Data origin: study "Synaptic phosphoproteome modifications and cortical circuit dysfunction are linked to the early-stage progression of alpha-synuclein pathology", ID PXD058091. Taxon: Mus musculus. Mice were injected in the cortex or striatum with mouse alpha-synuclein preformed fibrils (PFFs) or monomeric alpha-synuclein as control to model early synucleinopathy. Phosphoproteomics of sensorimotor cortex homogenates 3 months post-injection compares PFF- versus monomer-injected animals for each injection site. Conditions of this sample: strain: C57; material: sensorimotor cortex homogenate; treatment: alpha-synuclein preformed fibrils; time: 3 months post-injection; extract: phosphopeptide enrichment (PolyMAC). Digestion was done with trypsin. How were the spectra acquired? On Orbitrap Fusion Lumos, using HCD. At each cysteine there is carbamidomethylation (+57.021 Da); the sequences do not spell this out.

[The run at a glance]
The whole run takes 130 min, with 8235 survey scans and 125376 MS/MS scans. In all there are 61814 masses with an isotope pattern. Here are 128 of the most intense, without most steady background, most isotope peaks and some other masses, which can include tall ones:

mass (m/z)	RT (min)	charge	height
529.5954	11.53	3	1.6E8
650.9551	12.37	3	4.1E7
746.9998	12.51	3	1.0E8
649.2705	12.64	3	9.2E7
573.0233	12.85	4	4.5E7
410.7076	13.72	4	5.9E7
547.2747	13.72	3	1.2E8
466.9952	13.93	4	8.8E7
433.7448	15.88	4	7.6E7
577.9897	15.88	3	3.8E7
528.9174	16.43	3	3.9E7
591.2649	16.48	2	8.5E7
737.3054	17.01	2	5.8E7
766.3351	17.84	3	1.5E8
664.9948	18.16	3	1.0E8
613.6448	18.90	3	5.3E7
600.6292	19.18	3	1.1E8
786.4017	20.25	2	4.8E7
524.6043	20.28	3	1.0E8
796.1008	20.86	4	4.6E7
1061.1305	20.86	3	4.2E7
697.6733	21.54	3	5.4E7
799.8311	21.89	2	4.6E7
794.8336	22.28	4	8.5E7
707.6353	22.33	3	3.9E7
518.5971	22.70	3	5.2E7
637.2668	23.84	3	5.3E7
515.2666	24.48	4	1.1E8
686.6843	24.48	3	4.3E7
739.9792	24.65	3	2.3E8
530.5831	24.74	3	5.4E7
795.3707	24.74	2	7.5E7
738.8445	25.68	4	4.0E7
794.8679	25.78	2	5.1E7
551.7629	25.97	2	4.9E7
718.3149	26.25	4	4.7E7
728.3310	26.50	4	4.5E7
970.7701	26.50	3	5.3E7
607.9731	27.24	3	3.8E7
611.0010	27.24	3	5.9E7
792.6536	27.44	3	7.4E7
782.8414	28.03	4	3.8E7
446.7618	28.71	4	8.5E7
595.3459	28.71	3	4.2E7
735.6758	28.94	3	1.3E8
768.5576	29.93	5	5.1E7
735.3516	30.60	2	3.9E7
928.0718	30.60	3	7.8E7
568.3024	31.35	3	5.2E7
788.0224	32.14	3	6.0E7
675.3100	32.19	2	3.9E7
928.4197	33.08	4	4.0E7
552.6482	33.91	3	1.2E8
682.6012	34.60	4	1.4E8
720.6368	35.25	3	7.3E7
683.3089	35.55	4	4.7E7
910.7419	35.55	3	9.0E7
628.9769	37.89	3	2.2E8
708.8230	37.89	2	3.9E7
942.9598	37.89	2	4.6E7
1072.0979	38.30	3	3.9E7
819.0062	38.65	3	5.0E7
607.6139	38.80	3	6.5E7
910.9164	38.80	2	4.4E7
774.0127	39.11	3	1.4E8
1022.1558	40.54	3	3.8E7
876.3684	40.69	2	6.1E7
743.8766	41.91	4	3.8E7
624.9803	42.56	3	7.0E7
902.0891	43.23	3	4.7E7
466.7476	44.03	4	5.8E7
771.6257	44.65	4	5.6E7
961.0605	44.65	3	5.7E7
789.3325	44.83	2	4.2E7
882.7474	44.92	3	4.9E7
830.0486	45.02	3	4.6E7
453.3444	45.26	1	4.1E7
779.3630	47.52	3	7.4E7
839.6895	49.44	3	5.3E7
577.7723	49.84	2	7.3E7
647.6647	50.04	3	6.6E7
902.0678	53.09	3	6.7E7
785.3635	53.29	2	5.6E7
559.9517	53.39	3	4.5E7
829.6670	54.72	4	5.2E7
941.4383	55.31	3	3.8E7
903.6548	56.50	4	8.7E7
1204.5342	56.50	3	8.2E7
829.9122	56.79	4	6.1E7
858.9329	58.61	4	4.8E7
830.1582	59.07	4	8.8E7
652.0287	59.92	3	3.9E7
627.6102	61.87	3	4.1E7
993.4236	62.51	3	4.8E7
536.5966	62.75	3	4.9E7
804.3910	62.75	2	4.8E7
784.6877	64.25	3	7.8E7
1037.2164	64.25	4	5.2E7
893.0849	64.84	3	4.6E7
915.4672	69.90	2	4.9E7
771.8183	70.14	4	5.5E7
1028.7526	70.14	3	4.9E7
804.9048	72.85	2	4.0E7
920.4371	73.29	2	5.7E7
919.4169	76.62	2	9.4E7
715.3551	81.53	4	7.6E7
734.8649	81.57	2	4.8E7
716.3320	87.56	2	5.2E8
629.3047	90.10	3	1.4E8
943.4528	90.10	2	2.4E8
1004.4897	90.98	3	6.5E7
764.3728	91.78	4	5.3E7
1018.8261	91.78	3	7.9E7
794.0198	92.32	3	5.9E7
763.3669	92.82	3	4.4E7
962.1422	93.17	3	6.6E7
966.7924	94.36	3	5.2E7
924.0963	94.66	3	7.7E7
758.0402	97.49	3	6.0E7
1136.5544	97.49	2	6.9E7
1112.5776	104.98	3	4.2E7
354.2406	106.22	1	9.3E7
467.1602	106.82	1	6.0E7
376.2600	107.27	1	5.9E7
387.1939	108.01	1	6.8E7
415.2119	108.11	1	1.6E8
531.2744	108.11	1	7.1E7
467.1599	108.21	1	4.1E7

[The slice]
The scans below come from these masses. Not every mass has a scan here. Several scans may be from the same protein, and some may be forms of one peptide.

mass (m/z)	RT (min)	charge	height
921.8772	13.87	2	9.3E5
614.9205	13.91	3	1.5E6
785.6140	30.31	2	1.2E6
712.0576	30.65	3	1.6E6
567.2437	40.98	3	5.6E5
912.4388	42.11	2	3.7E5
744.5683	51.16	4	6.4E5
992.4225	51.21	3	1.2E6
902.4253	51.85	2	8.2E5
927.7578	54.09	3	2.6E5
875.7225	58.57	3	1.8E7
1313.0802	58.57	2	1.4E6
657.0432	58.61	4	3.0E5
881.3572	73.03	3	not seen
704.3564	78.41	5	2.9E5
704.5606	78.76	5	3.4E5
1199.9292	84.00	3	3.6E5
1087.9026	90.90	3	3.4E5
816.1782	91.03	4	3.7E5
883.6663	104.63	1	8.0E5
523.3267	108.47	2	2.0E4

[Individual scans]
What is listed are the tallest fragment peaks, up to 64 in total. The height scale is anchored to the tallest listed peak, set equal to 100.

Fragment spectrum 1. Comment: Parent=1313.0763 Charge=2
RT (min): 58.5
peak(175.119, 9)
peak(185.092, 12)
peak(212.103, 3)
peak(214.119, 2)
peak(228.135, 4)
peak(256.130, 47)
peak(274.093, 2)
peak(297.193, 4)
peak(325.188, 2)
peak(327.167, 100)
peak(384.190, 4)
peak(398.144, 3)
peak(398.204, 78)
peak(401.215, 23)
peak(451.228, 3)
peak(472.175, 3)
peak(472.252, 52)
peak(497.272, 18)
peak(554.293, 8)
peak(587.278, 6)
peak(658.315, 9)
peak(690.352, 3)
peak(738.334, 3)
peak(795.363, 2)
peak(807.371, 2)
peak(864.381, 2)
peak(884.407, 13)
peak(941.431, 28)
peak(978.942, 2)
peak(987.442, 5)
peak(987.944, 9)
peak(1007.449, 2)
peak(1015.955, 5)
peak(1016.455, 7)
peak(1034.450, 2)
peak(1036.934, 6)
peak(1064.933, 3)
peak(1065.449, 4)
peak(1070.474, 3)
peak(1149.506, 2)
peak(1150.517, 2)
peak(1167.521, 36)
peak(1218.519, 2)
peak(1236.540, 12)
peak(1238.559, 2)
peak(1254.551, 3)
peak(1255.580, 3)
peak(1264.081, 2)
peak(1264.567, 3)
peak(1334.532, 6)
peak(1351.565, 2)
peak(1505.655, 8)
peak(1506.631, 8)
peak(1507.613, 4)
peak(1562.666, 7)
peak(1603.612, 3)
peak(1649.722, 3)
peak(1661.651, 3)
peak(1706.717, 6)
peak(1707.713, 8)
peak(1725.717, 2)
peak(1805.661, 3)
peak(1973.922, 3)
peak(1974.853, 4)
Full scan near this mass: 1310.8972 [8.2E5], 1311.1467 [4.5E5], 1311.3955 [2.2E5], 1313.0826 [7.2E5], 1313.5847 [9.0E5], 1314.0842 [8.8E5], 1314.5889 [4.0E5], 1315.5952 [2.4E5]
Best candidate: (+42.01)-AAAAAVGPGLGSGPGDS(+79.97)PEGPEADAPER - 99%
Source protein: Vacuolar protein sorting-associated protein 51 homolog (Vps51, Q3UVL4)
Fragment matches: 175.119 -> y1, 185.092 -> b2, 212.103 -> int. GPG, 214.119 -> int. AAA, 228.135 -> a3, 256.130 -> b3, 325.188 -> int. AVGP, 327.167 -> b4, 384.190 -> y3-NH3, 398.204 -> b5, 401.215 -> y3, 472.252 -> y4, 497.272 -> b6, 554.293 -> b7, 587.278 -> y5, 658.315 -> y6, 690.352 -> b9-H2O, 884.407 -> y8, 941.431 -> y9, 987.442 -> y21-H3PO4 2+, 987.944 -> y21-H3PO4 2+ M+1, 1015.955 -> y22-H3PO4 2+, 1016.455 -> y22-H3PO4 2+ M+1, 1070.474 -> y10, 1167.521 -> y11, 1236.540 -> y12-H3PO4, 1264.081 -> precursor-H3PO4 2+, 1334.532 -> y12, 1351.565 -> y13-H3PO4, 1505.655 -> y15-H3PO4, 1562.666 -> y16-H3PO4, 1706.717 -> y18-H3PO4, 1707.713 -> y18-H3PO4 M+1

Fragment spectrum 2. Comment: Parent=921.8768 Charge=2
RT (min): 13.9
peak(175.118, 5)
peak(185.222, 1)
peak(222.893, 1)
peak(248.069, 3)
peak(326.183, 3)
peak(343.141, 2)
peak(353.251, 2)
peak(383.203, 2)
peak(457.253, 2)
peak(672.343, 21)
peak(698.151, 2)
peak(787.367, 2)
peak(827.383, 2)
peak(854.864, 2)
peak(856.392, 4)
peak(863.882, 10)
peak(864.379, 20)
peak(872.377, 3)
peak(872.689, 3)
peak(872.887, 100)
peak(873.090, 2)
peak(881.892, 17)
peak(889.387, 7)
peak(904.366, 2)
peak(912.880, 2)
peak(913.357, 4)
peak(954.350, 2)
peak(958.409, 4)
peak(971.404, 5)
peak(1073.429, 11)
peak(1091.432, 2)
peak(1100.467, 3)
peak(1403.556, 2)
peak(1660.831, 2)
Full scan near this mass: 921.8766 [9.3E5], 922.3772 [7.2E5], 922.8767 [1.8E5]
Best candidate: CSLQREDS(+79.97)DGGTGGPAR - 99%
Source protein: Tetratricopeptide repeat protein 9B (Ttc9b, Q9D6E4)
Fragment matches: 175.118 -> y1, 248.069 -> b2, 326.183 -> y3-NH3, 343.141 -> b3-H2O, 383.203 -> y4-NH3, 457.253 -> y5, 672.343 -> y8, 787.367 -> y9, 856.392 -> y10-H3PO4, 872.887 -> precursor-H3PO4 2+, 889.387 -> b7, 912.880 -> precursor-H2O 2+, 913.357 -> precursor-NH3 2+, 954.350 -> y10, 958.409 -> b8-H3PO4, 971.404 -> y11-H3PO4, 1073.429 -> b9-H3PO4, 1100.467 -> y12-H3PO4

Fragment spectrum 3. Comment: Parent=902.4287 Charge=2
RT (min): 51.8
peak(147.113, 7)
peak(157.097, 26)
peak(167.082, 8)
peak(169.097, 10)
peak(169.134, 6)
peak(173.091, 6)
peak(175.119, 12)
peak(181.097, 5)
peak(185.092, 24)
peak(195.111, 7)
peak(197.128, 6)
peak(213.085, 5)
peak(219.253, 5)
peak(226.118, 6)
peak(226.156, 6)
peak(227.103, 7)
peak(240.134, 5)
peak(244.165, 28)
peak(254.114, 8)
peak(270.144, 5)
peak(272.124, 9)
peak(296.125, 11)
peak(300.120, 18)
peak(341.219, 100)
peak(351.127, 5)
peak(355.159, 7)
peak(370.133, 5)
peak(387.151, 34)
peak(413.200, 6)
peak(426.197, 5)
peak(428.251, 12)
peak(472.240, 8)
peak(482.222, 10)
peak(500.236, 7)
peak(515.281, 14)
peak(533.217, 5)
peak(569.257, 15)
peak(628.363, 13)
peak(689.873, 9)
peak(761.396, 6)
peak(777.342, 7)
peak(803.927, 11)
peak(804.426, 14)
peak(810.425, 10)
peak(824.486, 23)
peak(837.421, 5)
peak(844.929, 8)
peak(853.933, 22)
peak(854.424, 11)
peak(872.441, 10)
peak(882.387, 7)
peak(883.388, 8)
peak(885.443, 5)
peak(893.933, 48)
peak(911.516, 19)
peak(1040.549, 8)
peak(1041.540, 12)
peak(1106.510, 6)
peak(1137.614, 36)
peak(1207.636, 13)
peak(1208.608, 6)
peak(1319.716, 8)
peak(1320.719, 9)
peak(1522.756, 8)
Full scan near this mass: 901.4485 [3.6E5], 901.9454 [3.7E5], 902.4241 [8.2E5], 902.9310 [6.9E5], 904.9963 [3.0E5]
Best candidate: SPSDLS(+79.97)PESPVLSSPPK - 99%
Source protein: Stathmin-3 (Stmn3, O70166)
Fragment matches: 147.113 -> y1, 157.097 -> a2, 167.082 -> b2-H2O, 169.134 -> int. PV-CO, 185.092 -> b2, 195.111 -> int. PP, 197.128 -> int. PV, 226.156 -> y2-H2O, 227.103 -> int. PE, 244.165 -> y2, 254.114 -> b3-H2O, 272.124 -> b3, 300.120 -> int. PSD, 341.219 -> y3, 387.151 -> b4, 413.200 -> int. PSDL, 428.251 -> y4, 472.240 -> a5, 482.222 -> b5-H2O, 500.236 -> b5, 515.281 -> y5, 569.257 -> b6-H3PO4, 628.363 -> y6, 761.396 -> y15-H3PO4 2+, 824.486 -> y8, 882.387 -> b9-H3PO4, 883.388 -> b9-H3PO4 M+1, 911.516 -> y9, 1040.549 -> y10, 1137.614 -> y11, 1319.716 -> y13-H3PO4, 1320.719 -> y13-H3PO4 M+1

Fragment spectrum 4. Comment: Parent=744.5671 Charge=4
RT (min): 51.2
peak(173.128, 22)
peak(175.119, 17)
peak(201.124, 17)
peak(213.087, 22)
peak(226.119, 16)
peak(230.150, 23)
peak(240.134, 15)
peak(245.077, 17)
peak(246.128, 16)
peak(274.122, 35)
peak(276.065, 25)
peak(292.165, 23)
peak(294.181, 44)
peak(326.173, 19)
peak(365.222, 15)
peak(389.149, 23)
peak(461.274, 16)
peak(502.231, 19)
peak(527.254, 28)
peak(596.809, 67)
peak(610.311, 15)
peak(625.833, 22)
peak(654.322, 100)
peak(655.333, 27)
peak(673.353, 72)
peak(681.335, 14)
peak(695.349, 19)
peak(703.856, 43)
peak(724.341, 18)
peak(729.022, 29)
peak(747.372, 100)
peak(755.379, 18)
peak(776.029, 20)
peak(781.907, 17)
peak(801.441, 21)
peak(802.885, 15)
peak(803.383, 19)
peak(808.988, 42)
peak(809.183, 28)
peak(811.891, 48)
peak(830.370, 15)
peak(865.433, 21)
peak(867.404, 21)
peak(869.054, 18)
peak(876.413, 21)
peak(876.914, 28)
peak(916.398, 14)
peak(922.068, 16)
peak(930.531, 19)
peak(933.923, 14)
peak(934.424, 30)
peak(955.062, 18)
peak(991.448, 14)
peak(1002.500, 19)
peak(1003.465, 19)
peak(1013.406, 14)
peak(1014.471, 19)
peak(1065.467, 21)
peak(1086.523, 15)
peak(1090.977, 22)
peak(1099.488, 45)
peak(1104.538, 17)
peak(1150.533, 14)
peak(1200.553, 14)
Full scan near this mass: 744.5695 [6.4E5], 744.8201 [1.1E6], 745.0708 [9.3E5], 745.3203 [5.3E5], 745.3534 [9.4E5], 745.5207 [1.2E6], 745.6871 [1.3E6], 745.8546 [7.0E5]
Best candidate: ICDYKS(+79.97)FDDEESVDGNRPSSAASAFK - 80% or ICDY(+79.97)KSFDDEESVDGNRPSSAASAFK - 15%
The fragments leave the site open.
Source protein: CLIP-associating protein 2 (Clasp2, Q8BRT1)
Fragment matches, assuming the first: 245.077 -> int. DE, 246.128 -> a2, 274.122 -> b2, 276.065 -> int. CD, 292.165 -> int. YK, 294.181 -> y2, 365.222 -> y3, 389.149 -> b3, 596.809 -> y12 2+, 654.322 -> y13 2+, 695.349 -> y14-NH3 2+, 703.856 -> y14 2+, 747.372 -> y15 2+, 802.885 -> y16-H2O 2+, 803.383 -> y16-NH3 2+, 811.891 -> y16 2+, 865.433 -> y9, 867.404 -> y17-H2O 2+, 876.413 -> y17 2+, 876.914 -> y17 2+ M+1, 933.923 -> y18 2+, 934.424 -> y18 2+ M+1, 991.448 -> y19 2+, 1099.488 -> y21-H3PO4 2+

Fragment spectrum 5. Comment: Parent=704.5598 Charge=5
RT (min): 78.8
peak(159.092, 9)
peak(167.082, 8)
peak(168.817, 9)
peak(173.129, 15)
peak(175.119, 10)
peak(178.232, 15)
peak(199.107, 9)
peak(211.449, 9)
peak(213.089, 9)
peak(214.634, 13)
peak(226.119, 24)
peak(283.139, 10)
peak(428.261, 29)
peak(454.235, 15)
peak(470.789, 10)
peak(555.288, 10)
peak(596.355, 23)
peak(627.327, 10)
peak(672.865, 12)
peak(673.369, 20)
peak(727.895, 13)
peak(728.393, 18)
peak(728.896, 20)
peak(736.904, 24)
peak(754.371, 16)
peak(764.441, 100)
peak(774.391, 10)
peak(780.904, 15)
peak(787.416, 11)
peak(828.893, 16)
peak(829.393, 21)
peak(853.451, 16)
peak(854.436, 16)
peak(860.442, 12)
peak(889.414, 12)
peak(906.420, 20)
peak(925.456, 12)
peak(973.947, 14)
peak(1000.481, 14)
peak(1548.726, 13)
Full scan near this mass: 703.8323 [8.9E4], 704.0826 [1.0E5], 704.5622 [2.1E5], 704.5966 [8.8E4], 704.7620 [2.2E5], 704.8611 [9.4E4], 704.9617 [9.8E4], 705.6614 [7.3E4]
Best candidate: SSPQLDPLRKS(+79.97)PTMEQAVQTASAHLPAPAPVGR picked at isotope +1 - 25% or SS(+79.97)PQLDPLRKSPTMEQAVQTASAHLPAPAPVGR picked at isotope +1 - 25% or S(+79.97)SPQLDPLRKSPTMEQAVQTASAHLPAPAPVGR picked at isotope +1 - 5% or another sequence or form - 45%
The fragments leave the site open.
Source protein: Protein LSM14 homolog A (Lsm14a, Q8K2F8), if the peptide is right
Fragment matches, assuming the first: 175.119 -> y1, 214.634 -> y4 2+, 428.261 -> y4, 596.355 -> y6, 672.865 -> y14 2+, 673.369 -> y14 2+ M+1, 727.895 -> y15-H2O 2+, 728.393 -> y15-NH3 2+, 728.896 -> y15-NH3 2+ M+1, 736.904 -> y15 2+, 764.441 -> y8, 973.947 -> b17 2+

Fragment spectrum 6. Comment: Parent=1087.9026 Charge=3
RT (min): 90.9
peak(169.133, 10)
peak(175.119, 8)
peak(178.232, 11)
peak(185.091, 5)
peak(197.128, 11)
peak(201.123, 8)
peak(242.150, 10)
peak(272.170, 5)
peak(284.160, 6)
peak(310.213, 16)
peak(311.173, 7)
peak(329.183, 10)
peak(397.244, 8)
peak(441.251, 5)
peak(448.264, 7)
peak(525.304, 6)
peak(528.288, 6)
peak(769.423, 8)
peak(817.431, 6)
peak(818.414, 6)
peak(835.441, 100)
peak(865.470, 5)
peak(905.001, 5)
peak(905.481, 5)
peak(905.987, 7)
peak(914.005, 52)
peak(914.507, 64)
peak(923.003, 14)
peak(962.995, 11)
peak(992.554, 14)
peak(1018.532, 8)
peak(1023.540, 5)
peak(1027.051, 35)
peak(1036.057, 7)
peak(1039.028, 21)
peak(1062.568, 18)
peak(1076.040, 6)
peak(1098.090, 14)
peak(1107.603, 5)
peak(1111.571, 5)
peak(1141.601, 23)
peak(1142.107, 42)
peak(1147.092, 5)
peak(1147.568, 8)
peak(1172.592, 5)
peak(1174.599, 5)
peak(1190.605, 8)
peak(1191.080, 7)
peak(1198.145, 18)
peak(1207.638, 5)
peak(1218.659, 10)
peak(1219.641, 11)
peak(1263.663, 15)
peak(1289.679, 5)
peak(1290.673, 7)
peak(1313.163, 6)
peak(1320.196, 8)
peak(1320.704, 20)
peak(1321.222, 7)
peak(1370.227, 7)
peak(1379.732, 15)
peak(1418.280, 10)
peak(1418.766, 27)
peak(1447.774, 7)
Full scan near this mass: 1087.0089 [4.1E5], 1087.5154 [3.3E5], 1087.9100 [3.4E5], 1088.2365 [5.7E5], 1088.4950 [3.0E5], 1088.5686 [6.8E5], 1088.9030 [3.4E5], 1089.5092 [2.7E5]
Best candidate: GALSPVLMLSAAPEPPPRPPPALS(+79.97)PPGPGSAPR - 90%
Source protein: Tetratricopeptide repeat protein 9B (Ttc9b, Q9D6E4)
Fragment matches: 169.133 -> int. PV-CO, 175.119 -> y1, 185.091 -> int. SP, 197.128 -> int. PV, 201.123 -> int. LS, 242.150 -> b3, 272.170 -> y2, 284.160 -> int. SPV, 310.213 -> int. PVL, 311.173 -> b4-H2O, 329.183 -> b4, 397.244 -> int. LSPV, 441.251 -> int. PVLM, 525.304 -> b6, 769.423 -> b8, 817.431 -> y9-H2O, 818.414 -> y9-NH3, 835.441 -> y9, 865.470 -> y18-H3PO4 2+, 914.005 -> y19-H3PO4 2+, 914.507 -> y19-H3PO4 2+ M+1, 962.995 -> y19 2+, 1027.051 -> y21-H3PO4 2+, 1062.568 -> y22-H3PO4 2+, 1076.040 -> y21 2+, 1098.090 -> y23-H3PO4 2+, 1111.571 -> y22 2+, 1141.601 -> y24-H3PO4 2+, 1142.107 -> y24-H3PO4 2+ M+1, 1147.092 -> y23 2+, 1190.605 -> y24 2+, 1198.145 -> y25-H3PO4 2+, 1263.663 -> y26-H3PO4 2+, 1320.196 -> y27-H3PO4 2+, 1320.704 -> y27-H3PO4 2+ M+1, 1379.732 -> y15-H3PO4, 1418.280 -> y29-H3PO4 2+

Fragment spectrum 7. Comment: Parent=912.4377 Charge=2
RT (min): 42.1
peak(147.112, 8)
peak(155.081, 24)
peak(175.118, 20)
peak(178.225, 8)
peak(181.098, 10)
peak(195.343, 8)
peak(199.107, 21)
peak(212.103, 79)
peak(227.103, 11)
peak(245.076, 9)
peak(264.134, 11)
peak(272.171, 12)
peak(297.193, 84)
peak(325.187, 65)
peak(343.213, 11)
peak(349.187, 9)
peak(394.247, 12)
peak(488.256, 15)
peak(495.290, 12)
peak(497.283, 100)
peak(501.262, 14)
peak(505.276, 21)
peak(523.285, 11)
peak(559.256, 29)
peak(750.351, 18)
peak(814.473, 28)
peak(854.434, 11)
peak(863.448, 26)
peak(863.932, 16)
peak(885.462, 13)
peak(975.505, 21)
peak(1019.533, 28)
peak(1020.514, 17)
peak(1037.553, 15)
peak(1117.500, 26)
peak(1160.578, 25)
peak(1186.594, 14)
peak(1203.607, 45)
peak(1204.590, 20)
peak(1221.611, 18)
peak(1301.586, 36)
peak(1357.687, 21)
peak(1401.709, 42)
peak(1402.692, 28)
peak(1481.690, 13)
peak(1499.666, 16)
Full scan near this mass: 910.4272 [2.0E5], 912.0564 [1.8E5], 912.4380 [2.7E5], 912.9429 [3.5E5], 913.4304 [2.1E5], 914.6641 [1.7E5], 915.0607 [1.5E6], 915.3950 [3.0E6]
Best candidate: PGGLPTPSPGPTTS(+79.97)PGPAR - 80% or PGGLPTPSPGPT(+79.97)TSPGPAR - 10% or PGGLPTPSPGPTT(+79.97)SPGPAR - 5%
The fragments leave the site open.
Source protein: Tetratricopeptide repeat protein 9B (Ttc9b, Q9D6E4)
Fragment matches, assuming the first: 155.081 -> b2, 175.118 -> y1, 181.098 -> int. PT-H2O, 199.107 -> int. PT, 212.103 -> b3, 297.193 -> a4, 325.187 -> b4, 343.213 -> y3, 495.290 -> a6, 497.283 -> y5, 505.276 -> b6-H2O, 523.285 -> b6, 559.256 -> y11 2+, 750.351 -> y15 2+, 863.448 -> precursor-H3PO4 2+, 1019.533 -> y11-H3PO4, 1117.500 -> y11, 1160.578 -> b13, 1203.607 -> y13-H3PO4, 1301.586 -> y13, 1401.709 -> y15-H3PO4, 1481.690 -> b16, 1499.666 -> y15

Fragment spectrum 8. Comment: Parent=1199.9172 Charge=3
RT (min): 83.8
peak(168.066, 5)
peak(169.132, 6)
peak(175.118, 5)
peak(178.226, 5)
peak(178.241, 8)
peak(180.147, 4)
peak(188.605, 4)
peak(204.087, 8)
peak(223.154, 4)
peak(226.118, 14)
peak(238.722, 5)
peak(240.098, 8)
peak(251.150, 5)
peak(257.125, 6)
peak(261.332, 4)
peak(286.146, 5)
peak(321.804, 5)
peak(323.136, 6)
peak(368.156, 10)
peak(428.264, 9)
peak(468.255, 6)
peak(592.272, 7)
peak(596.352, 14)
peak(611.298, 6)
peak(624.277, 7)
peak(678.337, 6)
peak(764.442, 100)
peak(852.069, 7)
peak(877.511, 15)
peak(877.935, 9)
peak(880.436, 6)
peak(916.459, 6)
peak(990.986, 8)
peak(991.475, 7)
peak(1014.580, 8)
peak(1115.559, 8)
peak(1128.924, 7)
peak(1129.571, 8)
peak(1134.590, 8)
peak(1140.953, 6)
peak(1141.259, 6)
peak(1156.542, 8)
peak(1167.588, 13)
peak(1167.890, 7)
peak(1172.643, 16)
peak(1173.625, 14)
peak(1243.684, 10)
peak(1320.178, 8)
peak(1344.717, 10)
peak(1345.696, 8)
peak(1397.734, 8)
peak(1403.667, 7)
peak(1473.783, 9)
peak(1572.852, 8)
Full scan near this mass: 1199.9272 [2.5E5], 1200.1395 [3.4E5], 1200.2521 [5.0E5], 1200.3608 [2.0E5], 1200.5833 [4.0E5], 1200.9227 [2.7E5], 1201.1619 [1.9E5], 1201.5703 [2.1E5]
Best candidate: SS(+79.97)PQLDPLRKS(+79.97)PTMEQAVQTASAHLPAPAPVGR - 35% or S(+79.97)SPQLDPLRKS(+79.97)PTMEQAVQTASAHLPAPAPVGR - 20% or S(+79.97)S(+79.97)PQLDPLRKSPTMEQAVQTASAHLPAPAPVGR - 15% or SS(+79.97)PQLDPLRKSPT(+79.97)MEQAVQTASAHLPAPAPVGR - 5% or another sequence or form - 25%
The fragments leave the site open.
Source protein: Protein LSM14 homolog A (Lsm14a, Q8K2F8), if the peptide is right
Fragment matches, assuming the first: 175.118 -> y1, 428.264 -> y4, 596.352 -> y6, 764.442 -> y8, 877.511 -> y9, 1014.580 -> y10, 1172.643 -> y12, 1243.684 -> y13, 1344.717 -> y14

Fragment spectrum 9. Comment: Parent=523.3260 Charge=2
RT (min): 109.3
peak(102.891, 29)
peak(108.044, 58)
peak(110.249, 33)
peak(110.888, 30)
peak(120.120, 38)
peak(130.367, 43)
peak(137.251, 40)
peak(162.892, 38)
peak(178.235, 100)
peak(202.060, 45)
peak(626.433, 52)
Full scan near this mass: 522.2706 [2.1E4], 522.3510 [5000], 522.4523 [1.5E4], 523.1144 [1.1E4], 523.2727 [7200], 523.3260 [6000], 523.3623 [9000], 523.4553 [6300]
Best candidate: not identified

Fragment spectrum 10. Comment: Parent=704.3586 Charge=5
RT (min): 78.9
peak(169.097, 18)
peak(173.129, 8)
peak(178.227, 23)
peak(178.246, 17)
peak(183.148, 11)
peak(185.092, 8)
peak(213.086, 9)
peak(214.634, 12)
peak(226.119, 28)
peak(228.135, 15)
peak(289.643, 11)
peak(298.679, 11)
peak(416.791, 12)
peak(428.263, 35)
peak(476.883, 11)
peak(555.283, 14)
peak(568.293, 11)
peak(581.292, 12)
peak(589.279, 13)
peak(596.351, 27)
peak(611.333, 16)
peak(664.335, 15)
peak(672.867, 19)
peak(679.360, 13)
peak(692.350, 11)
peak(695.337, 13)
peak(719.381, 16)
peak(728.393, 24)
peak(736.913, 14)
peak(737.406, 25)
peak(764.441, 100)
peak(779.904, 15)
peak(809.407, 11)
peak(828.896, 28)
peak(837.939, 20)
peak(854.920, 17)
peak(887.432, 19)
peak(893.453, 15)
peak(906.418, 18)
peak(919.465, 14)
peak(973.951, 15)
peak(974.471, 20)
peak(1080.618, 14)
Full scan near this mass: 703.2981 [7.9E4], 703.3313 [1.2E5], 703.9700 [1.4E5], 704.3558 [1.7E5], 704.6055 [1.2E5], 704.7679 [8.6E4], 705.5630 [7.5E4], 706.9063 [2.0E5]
Best candidate: SS(+79.97)PQLDPLRKSPTMEQAVQTASAHLPAPAPVGR - 25% or SSPQLDPLRKS(+79.97)PTMEQAVQTASAHLPAPAPVGR - 25% or S(+79.97)SPQLDPLRKSPTMEQAVQTASAHLPAPAPVGR - 5% or another sequence or form - 45%
The fragments leave the site open.
Source protein: Protein LSM14 homolog A (Lsm14a, Q8K2F8), if the peptide is right
Fragment matches, assuming the first: 214.634 -> y4 2+, 298.679 -> y6 2+, 428.263 -> y4, 596.351 -> y6, 672.867 -> y14 2+, 728.393 -> y15-NH3 2+, 764.441 -> y8, 973.951 -> b17 2+

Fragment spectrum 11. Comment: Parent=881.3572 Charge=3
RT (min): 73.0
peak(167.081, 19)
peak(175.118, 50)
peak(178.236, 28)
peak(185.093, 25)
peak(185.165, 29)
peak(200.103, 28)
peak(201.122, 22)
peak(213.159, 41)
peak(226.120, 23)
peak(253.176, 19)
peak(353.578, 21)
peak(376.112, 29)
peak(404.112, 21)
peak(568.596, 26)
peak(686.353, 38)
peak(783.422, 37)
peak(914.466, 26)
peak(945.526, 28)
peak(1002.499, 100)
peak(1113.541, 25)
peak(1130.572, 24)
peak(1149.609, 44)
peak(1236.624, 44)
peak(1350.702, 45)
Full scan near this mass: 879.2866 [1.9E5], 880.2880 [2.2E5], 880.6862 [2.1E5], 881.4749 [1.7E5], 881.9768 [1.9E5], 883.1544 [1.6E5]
Best candidate: unknown

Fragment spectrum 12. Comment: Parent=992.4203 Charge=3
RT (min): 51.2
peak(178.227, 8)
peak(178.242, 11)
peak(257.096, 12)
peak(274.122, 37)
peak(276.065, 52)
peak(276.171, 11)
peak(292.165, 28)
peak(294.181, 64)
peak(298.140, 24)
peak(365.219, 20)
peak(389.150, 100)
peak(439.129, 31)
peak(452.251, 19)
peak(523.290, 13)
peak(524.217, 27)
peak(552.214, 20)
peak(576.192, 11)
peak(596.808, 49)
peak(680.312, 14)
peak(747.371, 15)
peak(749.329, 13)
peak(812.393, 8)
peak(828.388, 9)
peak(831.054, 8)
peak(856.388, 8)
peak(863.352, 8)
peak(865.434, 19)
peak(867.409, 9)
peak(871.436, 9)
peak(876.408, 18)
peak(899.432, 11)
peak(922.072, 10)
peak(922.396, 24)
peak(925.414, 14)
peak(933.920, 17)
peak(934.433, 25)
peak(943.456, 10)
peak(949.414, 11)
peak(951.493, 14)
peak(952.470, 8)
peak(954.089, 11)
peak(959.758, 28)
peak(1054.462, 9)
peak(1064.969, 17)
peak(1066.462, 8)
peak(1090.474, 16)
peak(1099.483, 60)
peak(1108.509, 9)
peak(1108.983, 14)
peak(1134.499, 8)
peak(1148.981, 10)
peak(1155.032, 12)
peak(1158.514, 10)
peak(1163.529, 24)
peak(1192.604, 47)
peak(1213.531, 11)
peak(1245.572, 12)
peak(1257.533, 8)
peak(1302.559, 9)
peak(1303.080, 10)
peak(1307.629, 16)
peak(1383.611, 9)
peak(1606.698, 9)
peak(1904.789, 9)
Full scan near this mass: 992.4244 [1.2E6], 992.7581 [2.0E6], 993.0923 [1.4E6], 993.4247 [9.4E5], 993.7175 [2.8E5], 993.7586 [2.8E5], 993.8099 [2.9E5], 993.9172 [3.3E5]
Best candidate: ICDYKS(+79.97)FDDEESVDGNRPSSAASAFK - 99%
Source protein: CLIP-associating protein 2 (Clasp2, Q8BRT1)
Fragment matches: 274.122 -> b2, 276.065 -> int. CD, 276.171 -> y2-H2O, 292.165 -> int. YK, 294.181 -> y2, 365.219 -> y3, 389.150 -> b3, 439.129 -> int. CDY, 452.251 -> y4, 523.290 -> y5, 524.217 -> a4, 552.214 -> b4, 596.808 -> y12 2+, 680.312 -> b5, 747.371 -> y15 2+, 749.329 -> b6-H3PO4, 865.434 -> y9, 867.409 -> y17-H2O 2+, 876.408 -> y17 2+, 925.414 -> y18-NH3 2+, 933.920 -> y18 2+, 959.758 -> precursor-H3PO4 3+, 1064.969 -> y20 2+, 1099.483 -> y21-H3PO4 2+, 1163.529 -> y22-H3PO4 2+, 1192.604 -> y12, 1213.531 -> b22-H3PO4 2+, 1302.559 -> y24-H3PO4 2+, 1307.629 -> y13

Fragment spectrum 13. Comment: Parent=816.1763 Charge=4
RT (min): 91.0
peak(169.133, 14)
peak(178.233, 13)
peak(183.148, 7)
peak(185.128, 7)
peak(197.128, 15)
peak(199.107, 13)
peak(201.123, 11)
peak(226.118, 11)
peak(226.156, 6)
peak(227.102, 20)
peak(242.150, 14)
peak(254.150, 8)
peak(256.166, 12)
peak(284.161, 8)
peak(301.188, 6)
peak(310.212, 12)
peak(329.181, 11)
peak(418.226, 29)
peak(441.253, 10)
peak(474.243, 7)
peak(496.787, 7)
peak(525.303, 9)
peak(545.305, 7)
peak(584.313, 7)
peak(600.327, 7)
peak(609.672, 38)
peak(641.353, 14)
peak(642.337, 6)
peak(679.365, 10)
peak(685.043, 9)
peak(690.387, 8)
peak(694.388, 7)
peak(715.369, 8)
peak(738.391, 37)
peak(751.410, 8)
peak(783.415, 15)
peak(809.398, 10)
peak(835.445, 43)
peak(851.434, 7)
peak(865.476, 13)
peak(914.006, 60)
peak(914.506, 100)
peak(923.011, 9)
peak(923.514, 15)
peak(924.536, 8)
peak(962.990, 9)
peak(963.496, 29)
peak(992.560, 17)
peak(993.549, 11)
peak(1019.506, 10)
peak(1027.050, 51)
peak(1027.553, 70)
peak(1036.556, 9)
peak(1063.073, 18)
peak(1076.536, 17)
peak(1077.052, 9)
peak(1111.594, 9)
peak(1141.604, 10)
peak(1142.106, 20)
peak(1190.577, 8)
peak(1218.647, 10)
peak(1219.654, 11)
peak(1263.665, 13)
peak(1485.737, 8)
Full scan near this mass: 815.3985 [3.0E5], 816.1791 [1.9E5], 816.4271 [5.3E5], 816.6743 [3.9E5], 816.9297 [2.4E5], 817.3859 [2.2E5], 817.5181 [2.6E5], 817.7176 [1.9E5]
Same neutral mass as scan 6, in a different charge state and at about the same time. The peaks in common include scan 6's b3, b4, b6, y9 and y19 2+.
Best candidate: GALSPVLMLSAAPEPPPRPPPALS(+79.97)PPGPGSAPR - 90%
Source protein: Tetratricopeptide repeat protein 9B (Ttc9b, Q9D6E4)
Fragment matches: 242.150 -> b3, 284.161 -> int. SPV, 301.188 -> a4, 310.212 -> int. PVL, 329.181 -> b4, 418.226 -> y9 2+, 441.253 -> int. PVLM, 525.303 -> b6, 584.313 -> y6, 642.337 -> y19 3+, 690.387 -> y15-H3PO4 2+, 738.391 -> y8, 751.410 -> b8-H2O, 835.445 -> y9, 865.476 -> y18-H3PO4 2+, 914.006 -> y19-H3PO4 2+, 914.506 -> y19-H3PO4 2+ M+1, 962.990 -> y19 2+, 1027.050 -> y21-H3PO4 2+, 1027.553 -> y21-H3PO4 2+ M+1, 1141.604 -> y24-H3PO4 2+, 1142.106 -> y24-H3PO4 2+ M+1, 1190.577 -> y24 2+, 1263.665 -> y26-H3PO4 2+

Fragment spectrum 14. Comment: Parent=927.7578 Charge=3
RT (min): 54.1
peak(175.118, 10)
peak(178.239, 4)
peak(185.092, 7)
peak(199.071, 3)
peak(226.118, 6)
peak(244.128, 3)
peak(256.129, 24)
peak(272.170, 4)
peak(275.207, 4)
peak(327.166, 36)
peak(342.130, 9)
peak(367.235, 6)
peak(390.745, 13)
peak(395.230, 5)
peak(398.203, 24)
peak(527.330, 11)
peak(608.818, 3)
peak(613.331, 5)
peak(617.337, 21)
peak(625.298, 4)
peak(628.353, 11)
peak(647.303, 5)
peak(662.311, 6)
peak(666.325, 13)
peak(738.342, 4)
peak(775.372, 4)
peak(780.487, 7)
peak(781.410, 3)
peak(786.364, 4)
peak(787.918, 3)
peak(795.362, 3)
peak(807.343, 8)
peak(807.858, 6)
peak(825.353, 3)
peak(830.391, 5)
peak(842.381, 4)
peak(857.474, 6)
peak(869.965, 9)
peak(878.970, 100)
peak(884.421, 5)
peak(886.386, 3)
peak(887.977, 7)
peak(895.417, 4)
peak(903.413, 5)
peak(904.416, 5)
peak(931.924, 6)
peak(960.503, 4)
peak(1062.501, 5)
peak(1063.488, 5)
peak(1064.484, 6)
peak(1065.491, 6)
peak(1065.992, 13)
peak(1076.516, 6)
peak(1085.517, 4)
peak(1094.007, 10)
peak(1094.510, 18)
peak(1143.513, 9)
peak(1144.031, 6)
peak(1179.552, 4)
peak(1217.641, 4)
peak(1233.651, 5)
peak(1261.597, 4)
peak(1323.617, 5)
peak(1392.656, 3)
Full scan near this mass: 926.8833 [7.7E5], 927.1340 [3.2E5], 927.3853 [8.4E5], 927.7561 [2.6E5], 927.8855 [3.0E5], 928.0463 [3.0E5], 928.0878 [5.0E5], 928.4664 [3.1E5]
Relative to scan 1, this peptide measures about 156.11 Da heavier. The peaks in common include that scan's b2, b3, b4, b5 and y1. Shifted by that mass: scan 1's y4 to 628.353 (y5 here), y11 to 1323.617 (y12 here).
Best candidate: (+42.01)-AAAAAVGPGLGSGPGDS(+79.97)PEGPEADAPERR - 75% or (+42.01)-AAAAAVGPGLGS(+79.97)GPGDSPEGPEADAPERR - 10%
The fragments leave the site open.
Source protein: Vacuolar protein sorting-associated protein 51 homolog (Vps51, Q3UVL4)
Fragment matches, assuming the first: 175.118 -> y1, 185.092 -> b2, 256.129 -> b3, 327.166 -> b4, 398.203 -> b5, 628.353 -> y5, 662.311 -> y12 2+, 903.413 -> y18-H3PO4 2+, 931.924 -> y19-H3PO4 2+, 1065.491 -> y22-H3PO4 2+, 1065.992 -> y22-H3PO4 2+ M+1, 1094.007 -> y23-H3PO4 2+, 1094.510 -> y23-H3PO4 2+ M+1, 1323.617 -> y12, 1392.656 -> y13-H3PO4

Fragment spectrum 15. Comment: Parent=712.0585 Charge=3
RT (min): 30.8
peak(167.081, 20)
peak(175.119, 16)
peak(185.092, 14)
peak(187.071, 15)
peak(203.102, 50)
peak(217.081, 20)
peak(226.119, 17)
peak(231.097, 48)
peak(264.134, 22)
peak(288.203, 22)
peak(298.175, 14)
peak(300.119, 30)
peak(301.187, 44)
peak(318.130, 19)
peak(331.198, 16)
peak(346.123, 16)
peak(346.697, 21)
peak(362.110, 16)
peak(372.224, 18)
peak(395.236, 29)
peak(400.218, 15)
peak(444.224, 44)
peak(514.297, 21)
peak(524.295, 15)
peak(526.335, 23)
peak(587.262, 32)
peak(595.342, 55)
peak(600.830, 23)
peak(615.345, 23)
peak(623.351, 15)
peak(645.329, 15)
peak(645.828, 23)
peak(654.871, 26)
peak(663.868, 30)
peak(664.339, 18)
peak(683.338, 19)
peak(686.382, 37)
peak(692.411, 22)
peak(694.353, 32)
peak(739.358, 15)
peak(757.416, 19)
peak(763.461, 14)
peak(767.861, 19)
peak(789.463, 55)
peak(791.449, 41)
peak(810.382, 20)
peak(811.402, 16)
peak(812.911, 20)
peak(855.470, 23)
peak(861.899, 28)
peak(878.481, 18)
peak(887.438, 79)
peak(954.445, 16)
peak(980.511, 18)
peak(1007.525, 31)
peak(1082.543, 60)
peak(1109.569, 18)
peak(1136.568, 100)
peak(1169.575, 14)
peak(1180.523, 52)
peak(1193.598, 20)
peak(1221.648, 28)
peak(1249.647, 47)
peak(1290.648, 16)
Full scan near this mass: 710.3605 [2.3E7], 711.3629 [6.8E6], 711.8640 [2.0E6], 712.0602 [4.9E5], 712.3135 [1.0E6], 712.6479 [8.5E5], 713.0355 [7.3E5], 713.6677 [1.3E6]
Best candidate: not identified

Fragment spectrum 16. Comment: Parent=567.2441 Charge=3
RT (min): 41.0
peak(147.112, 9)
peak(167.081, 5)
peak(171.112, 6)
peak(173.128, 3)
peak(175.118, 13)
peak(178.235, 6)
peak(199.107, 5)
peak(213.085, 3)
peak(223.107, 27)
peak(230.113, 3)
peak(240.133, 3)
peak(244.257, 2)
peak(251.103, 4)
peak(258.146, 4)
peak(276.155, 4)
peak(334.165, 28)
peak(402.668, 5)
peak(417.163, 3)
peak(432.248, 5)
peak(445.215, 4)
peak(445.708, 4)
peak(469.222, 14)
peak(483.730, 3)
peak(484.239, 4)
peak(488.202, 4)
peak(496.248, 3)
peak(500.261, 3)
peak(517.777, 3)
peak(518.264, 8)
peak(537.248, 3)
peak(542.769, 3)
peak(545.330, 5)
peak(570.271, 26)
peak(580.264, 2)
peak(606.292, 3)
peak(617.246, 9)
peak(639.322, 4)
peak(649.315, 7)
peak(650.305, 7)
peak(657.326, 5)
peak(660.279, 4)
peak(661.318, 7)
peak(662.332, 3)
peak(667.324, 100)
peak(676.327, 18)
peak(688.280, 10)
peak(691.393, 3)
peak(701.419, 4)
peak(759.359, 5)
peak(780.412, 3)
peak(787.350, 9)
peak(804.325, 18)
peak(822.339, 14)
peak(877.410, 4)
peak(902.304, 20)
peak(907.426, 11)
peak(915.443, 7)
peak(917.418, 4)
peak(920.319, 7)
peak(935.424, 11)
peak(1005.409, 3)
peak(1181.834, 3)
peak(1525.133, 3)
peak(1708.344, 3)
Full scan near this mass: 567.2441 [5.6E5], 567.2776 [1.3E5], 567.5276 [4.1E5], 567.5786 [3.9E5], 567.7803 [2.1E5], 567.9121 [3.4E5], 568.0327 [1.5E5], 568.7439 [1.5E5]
Best candidate: SYSSRN(+0.98)GS(+79.97)IPTYMR - 80% or another sequence or form - 20%
Source protein: CLIP-associating protein 2 (Clasp2, Q8BRT1), if the peptide is right
Fragment matches: 171.112 -> int. PT-CO, 175.118 -> y1, 199.107 -> int. PT, 223.107 -> a2, 251.103 -> b2, 334.165 -> y5 2+, 469.222 -> y3, 570.271 -> y4, 649.315 -> y5-H2O, 650.305 -> y5-NH3, 667.324 -> y5, 676.327 -> y12-H3PO4 2+, 780.412 -> y6, 822.339 -> b8-H3PO4, 902.304 -> b8-H2O, 920.319 -> b8, 935.424 -> b9-H3PO4

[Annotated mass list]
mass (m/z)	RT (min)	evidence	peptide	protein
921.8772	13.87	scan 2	CSLQREDS(+79.97)DGGTGGPAR	Ttc9b
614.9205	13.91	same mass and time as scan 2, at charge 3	CSLQREDS(+79.97)DGGTGGPAR	Ttc9b
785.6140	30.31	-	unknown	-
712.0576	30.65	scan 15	unknown	-
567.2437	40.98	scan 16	SYSSRN(+0.98)GS(+79.97)IPTYMR (uncertain)	Clasp2, if the peptide is right
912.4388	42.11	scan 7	PGGLPTPSPGPTTS(+79.97)PGPAR (site uncertain)	Ttc9b
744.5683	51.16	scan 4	ICDYKS(+79.97)FDDEESVDGNRPSSAASAFK (site uncertain)	Clasp2
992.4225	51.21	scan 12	ICDYKS(+79.97)FDDEESVDGNRPSSAASAFK	Clasp2
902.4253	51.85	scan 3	SPSDLS(+79.97)PESPVLSSPPK	Stmn3
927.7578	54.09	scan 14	(+42.01)-AAAAAVGPGLGSGPGDS(+79.97)PEGPEADAPERR (site uncertain)	Vps51
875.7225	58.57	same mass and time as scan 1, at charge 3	(+42.01)-AAAAAVGPGLGSGPGDS(+79.97)PEGPEADAPER	Vps51
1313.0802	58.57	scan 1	(+42.01)-AAAAAVGPGLGSGPGDS(+79.97)PEGPEADAPER	Vps51
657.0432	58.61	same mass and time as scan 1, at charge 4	(+42.01)-AAAAAVGPGLGSGPGDS(+79.97)PEGPEADAPER	Vps51
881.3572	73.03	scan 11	unknown	-
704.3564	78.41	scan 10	SS(+79.97)PQLDPLRKSPTMEQAVQTASAHLPAPAPVGR (only a guess)	Lsm14a, if the peptide is right
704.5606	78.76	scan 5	SSPQLDPLRKS(+79.97)PTMEQAVQTASAHLPAPAPVGR picked at isotope +1 (only a guess)	Lsm14a, if the peptide is right
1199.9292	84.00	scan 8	SS(+79.97)PQLDPLRKS(+79.97)PTMEQAVQTASAHLPAPAPVGR (only a guess)	Lsm14a, if the peptide is right
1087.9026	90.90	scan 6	GALSPVLMLSAAPEPPPRPPPALS(+79.97)PPGPGSAPR	Ttc9b
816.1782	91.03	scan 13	GALSPVLMLSAAPEPPPRPPPALS(+79.97)PPGPGSAPR	Ttc9b
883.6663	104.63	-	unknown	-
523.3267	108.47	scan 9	unknown	-

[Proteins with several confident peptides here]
- Scans 1 and 14: 2 peptides of Vacuolar protein sorting-associated protein 51 homolog (Vps51, Q3UVL4). These scans cover residues 2-30 of its 782 residues.
- Scans 2, 6, 7 and 13: 3 peptides of Tetratricopeptide repeat protein 9B (Ttc9b, Q9D6E4). These scans cover residues 4-36, 101-119 and 219-235 of its 239 residues.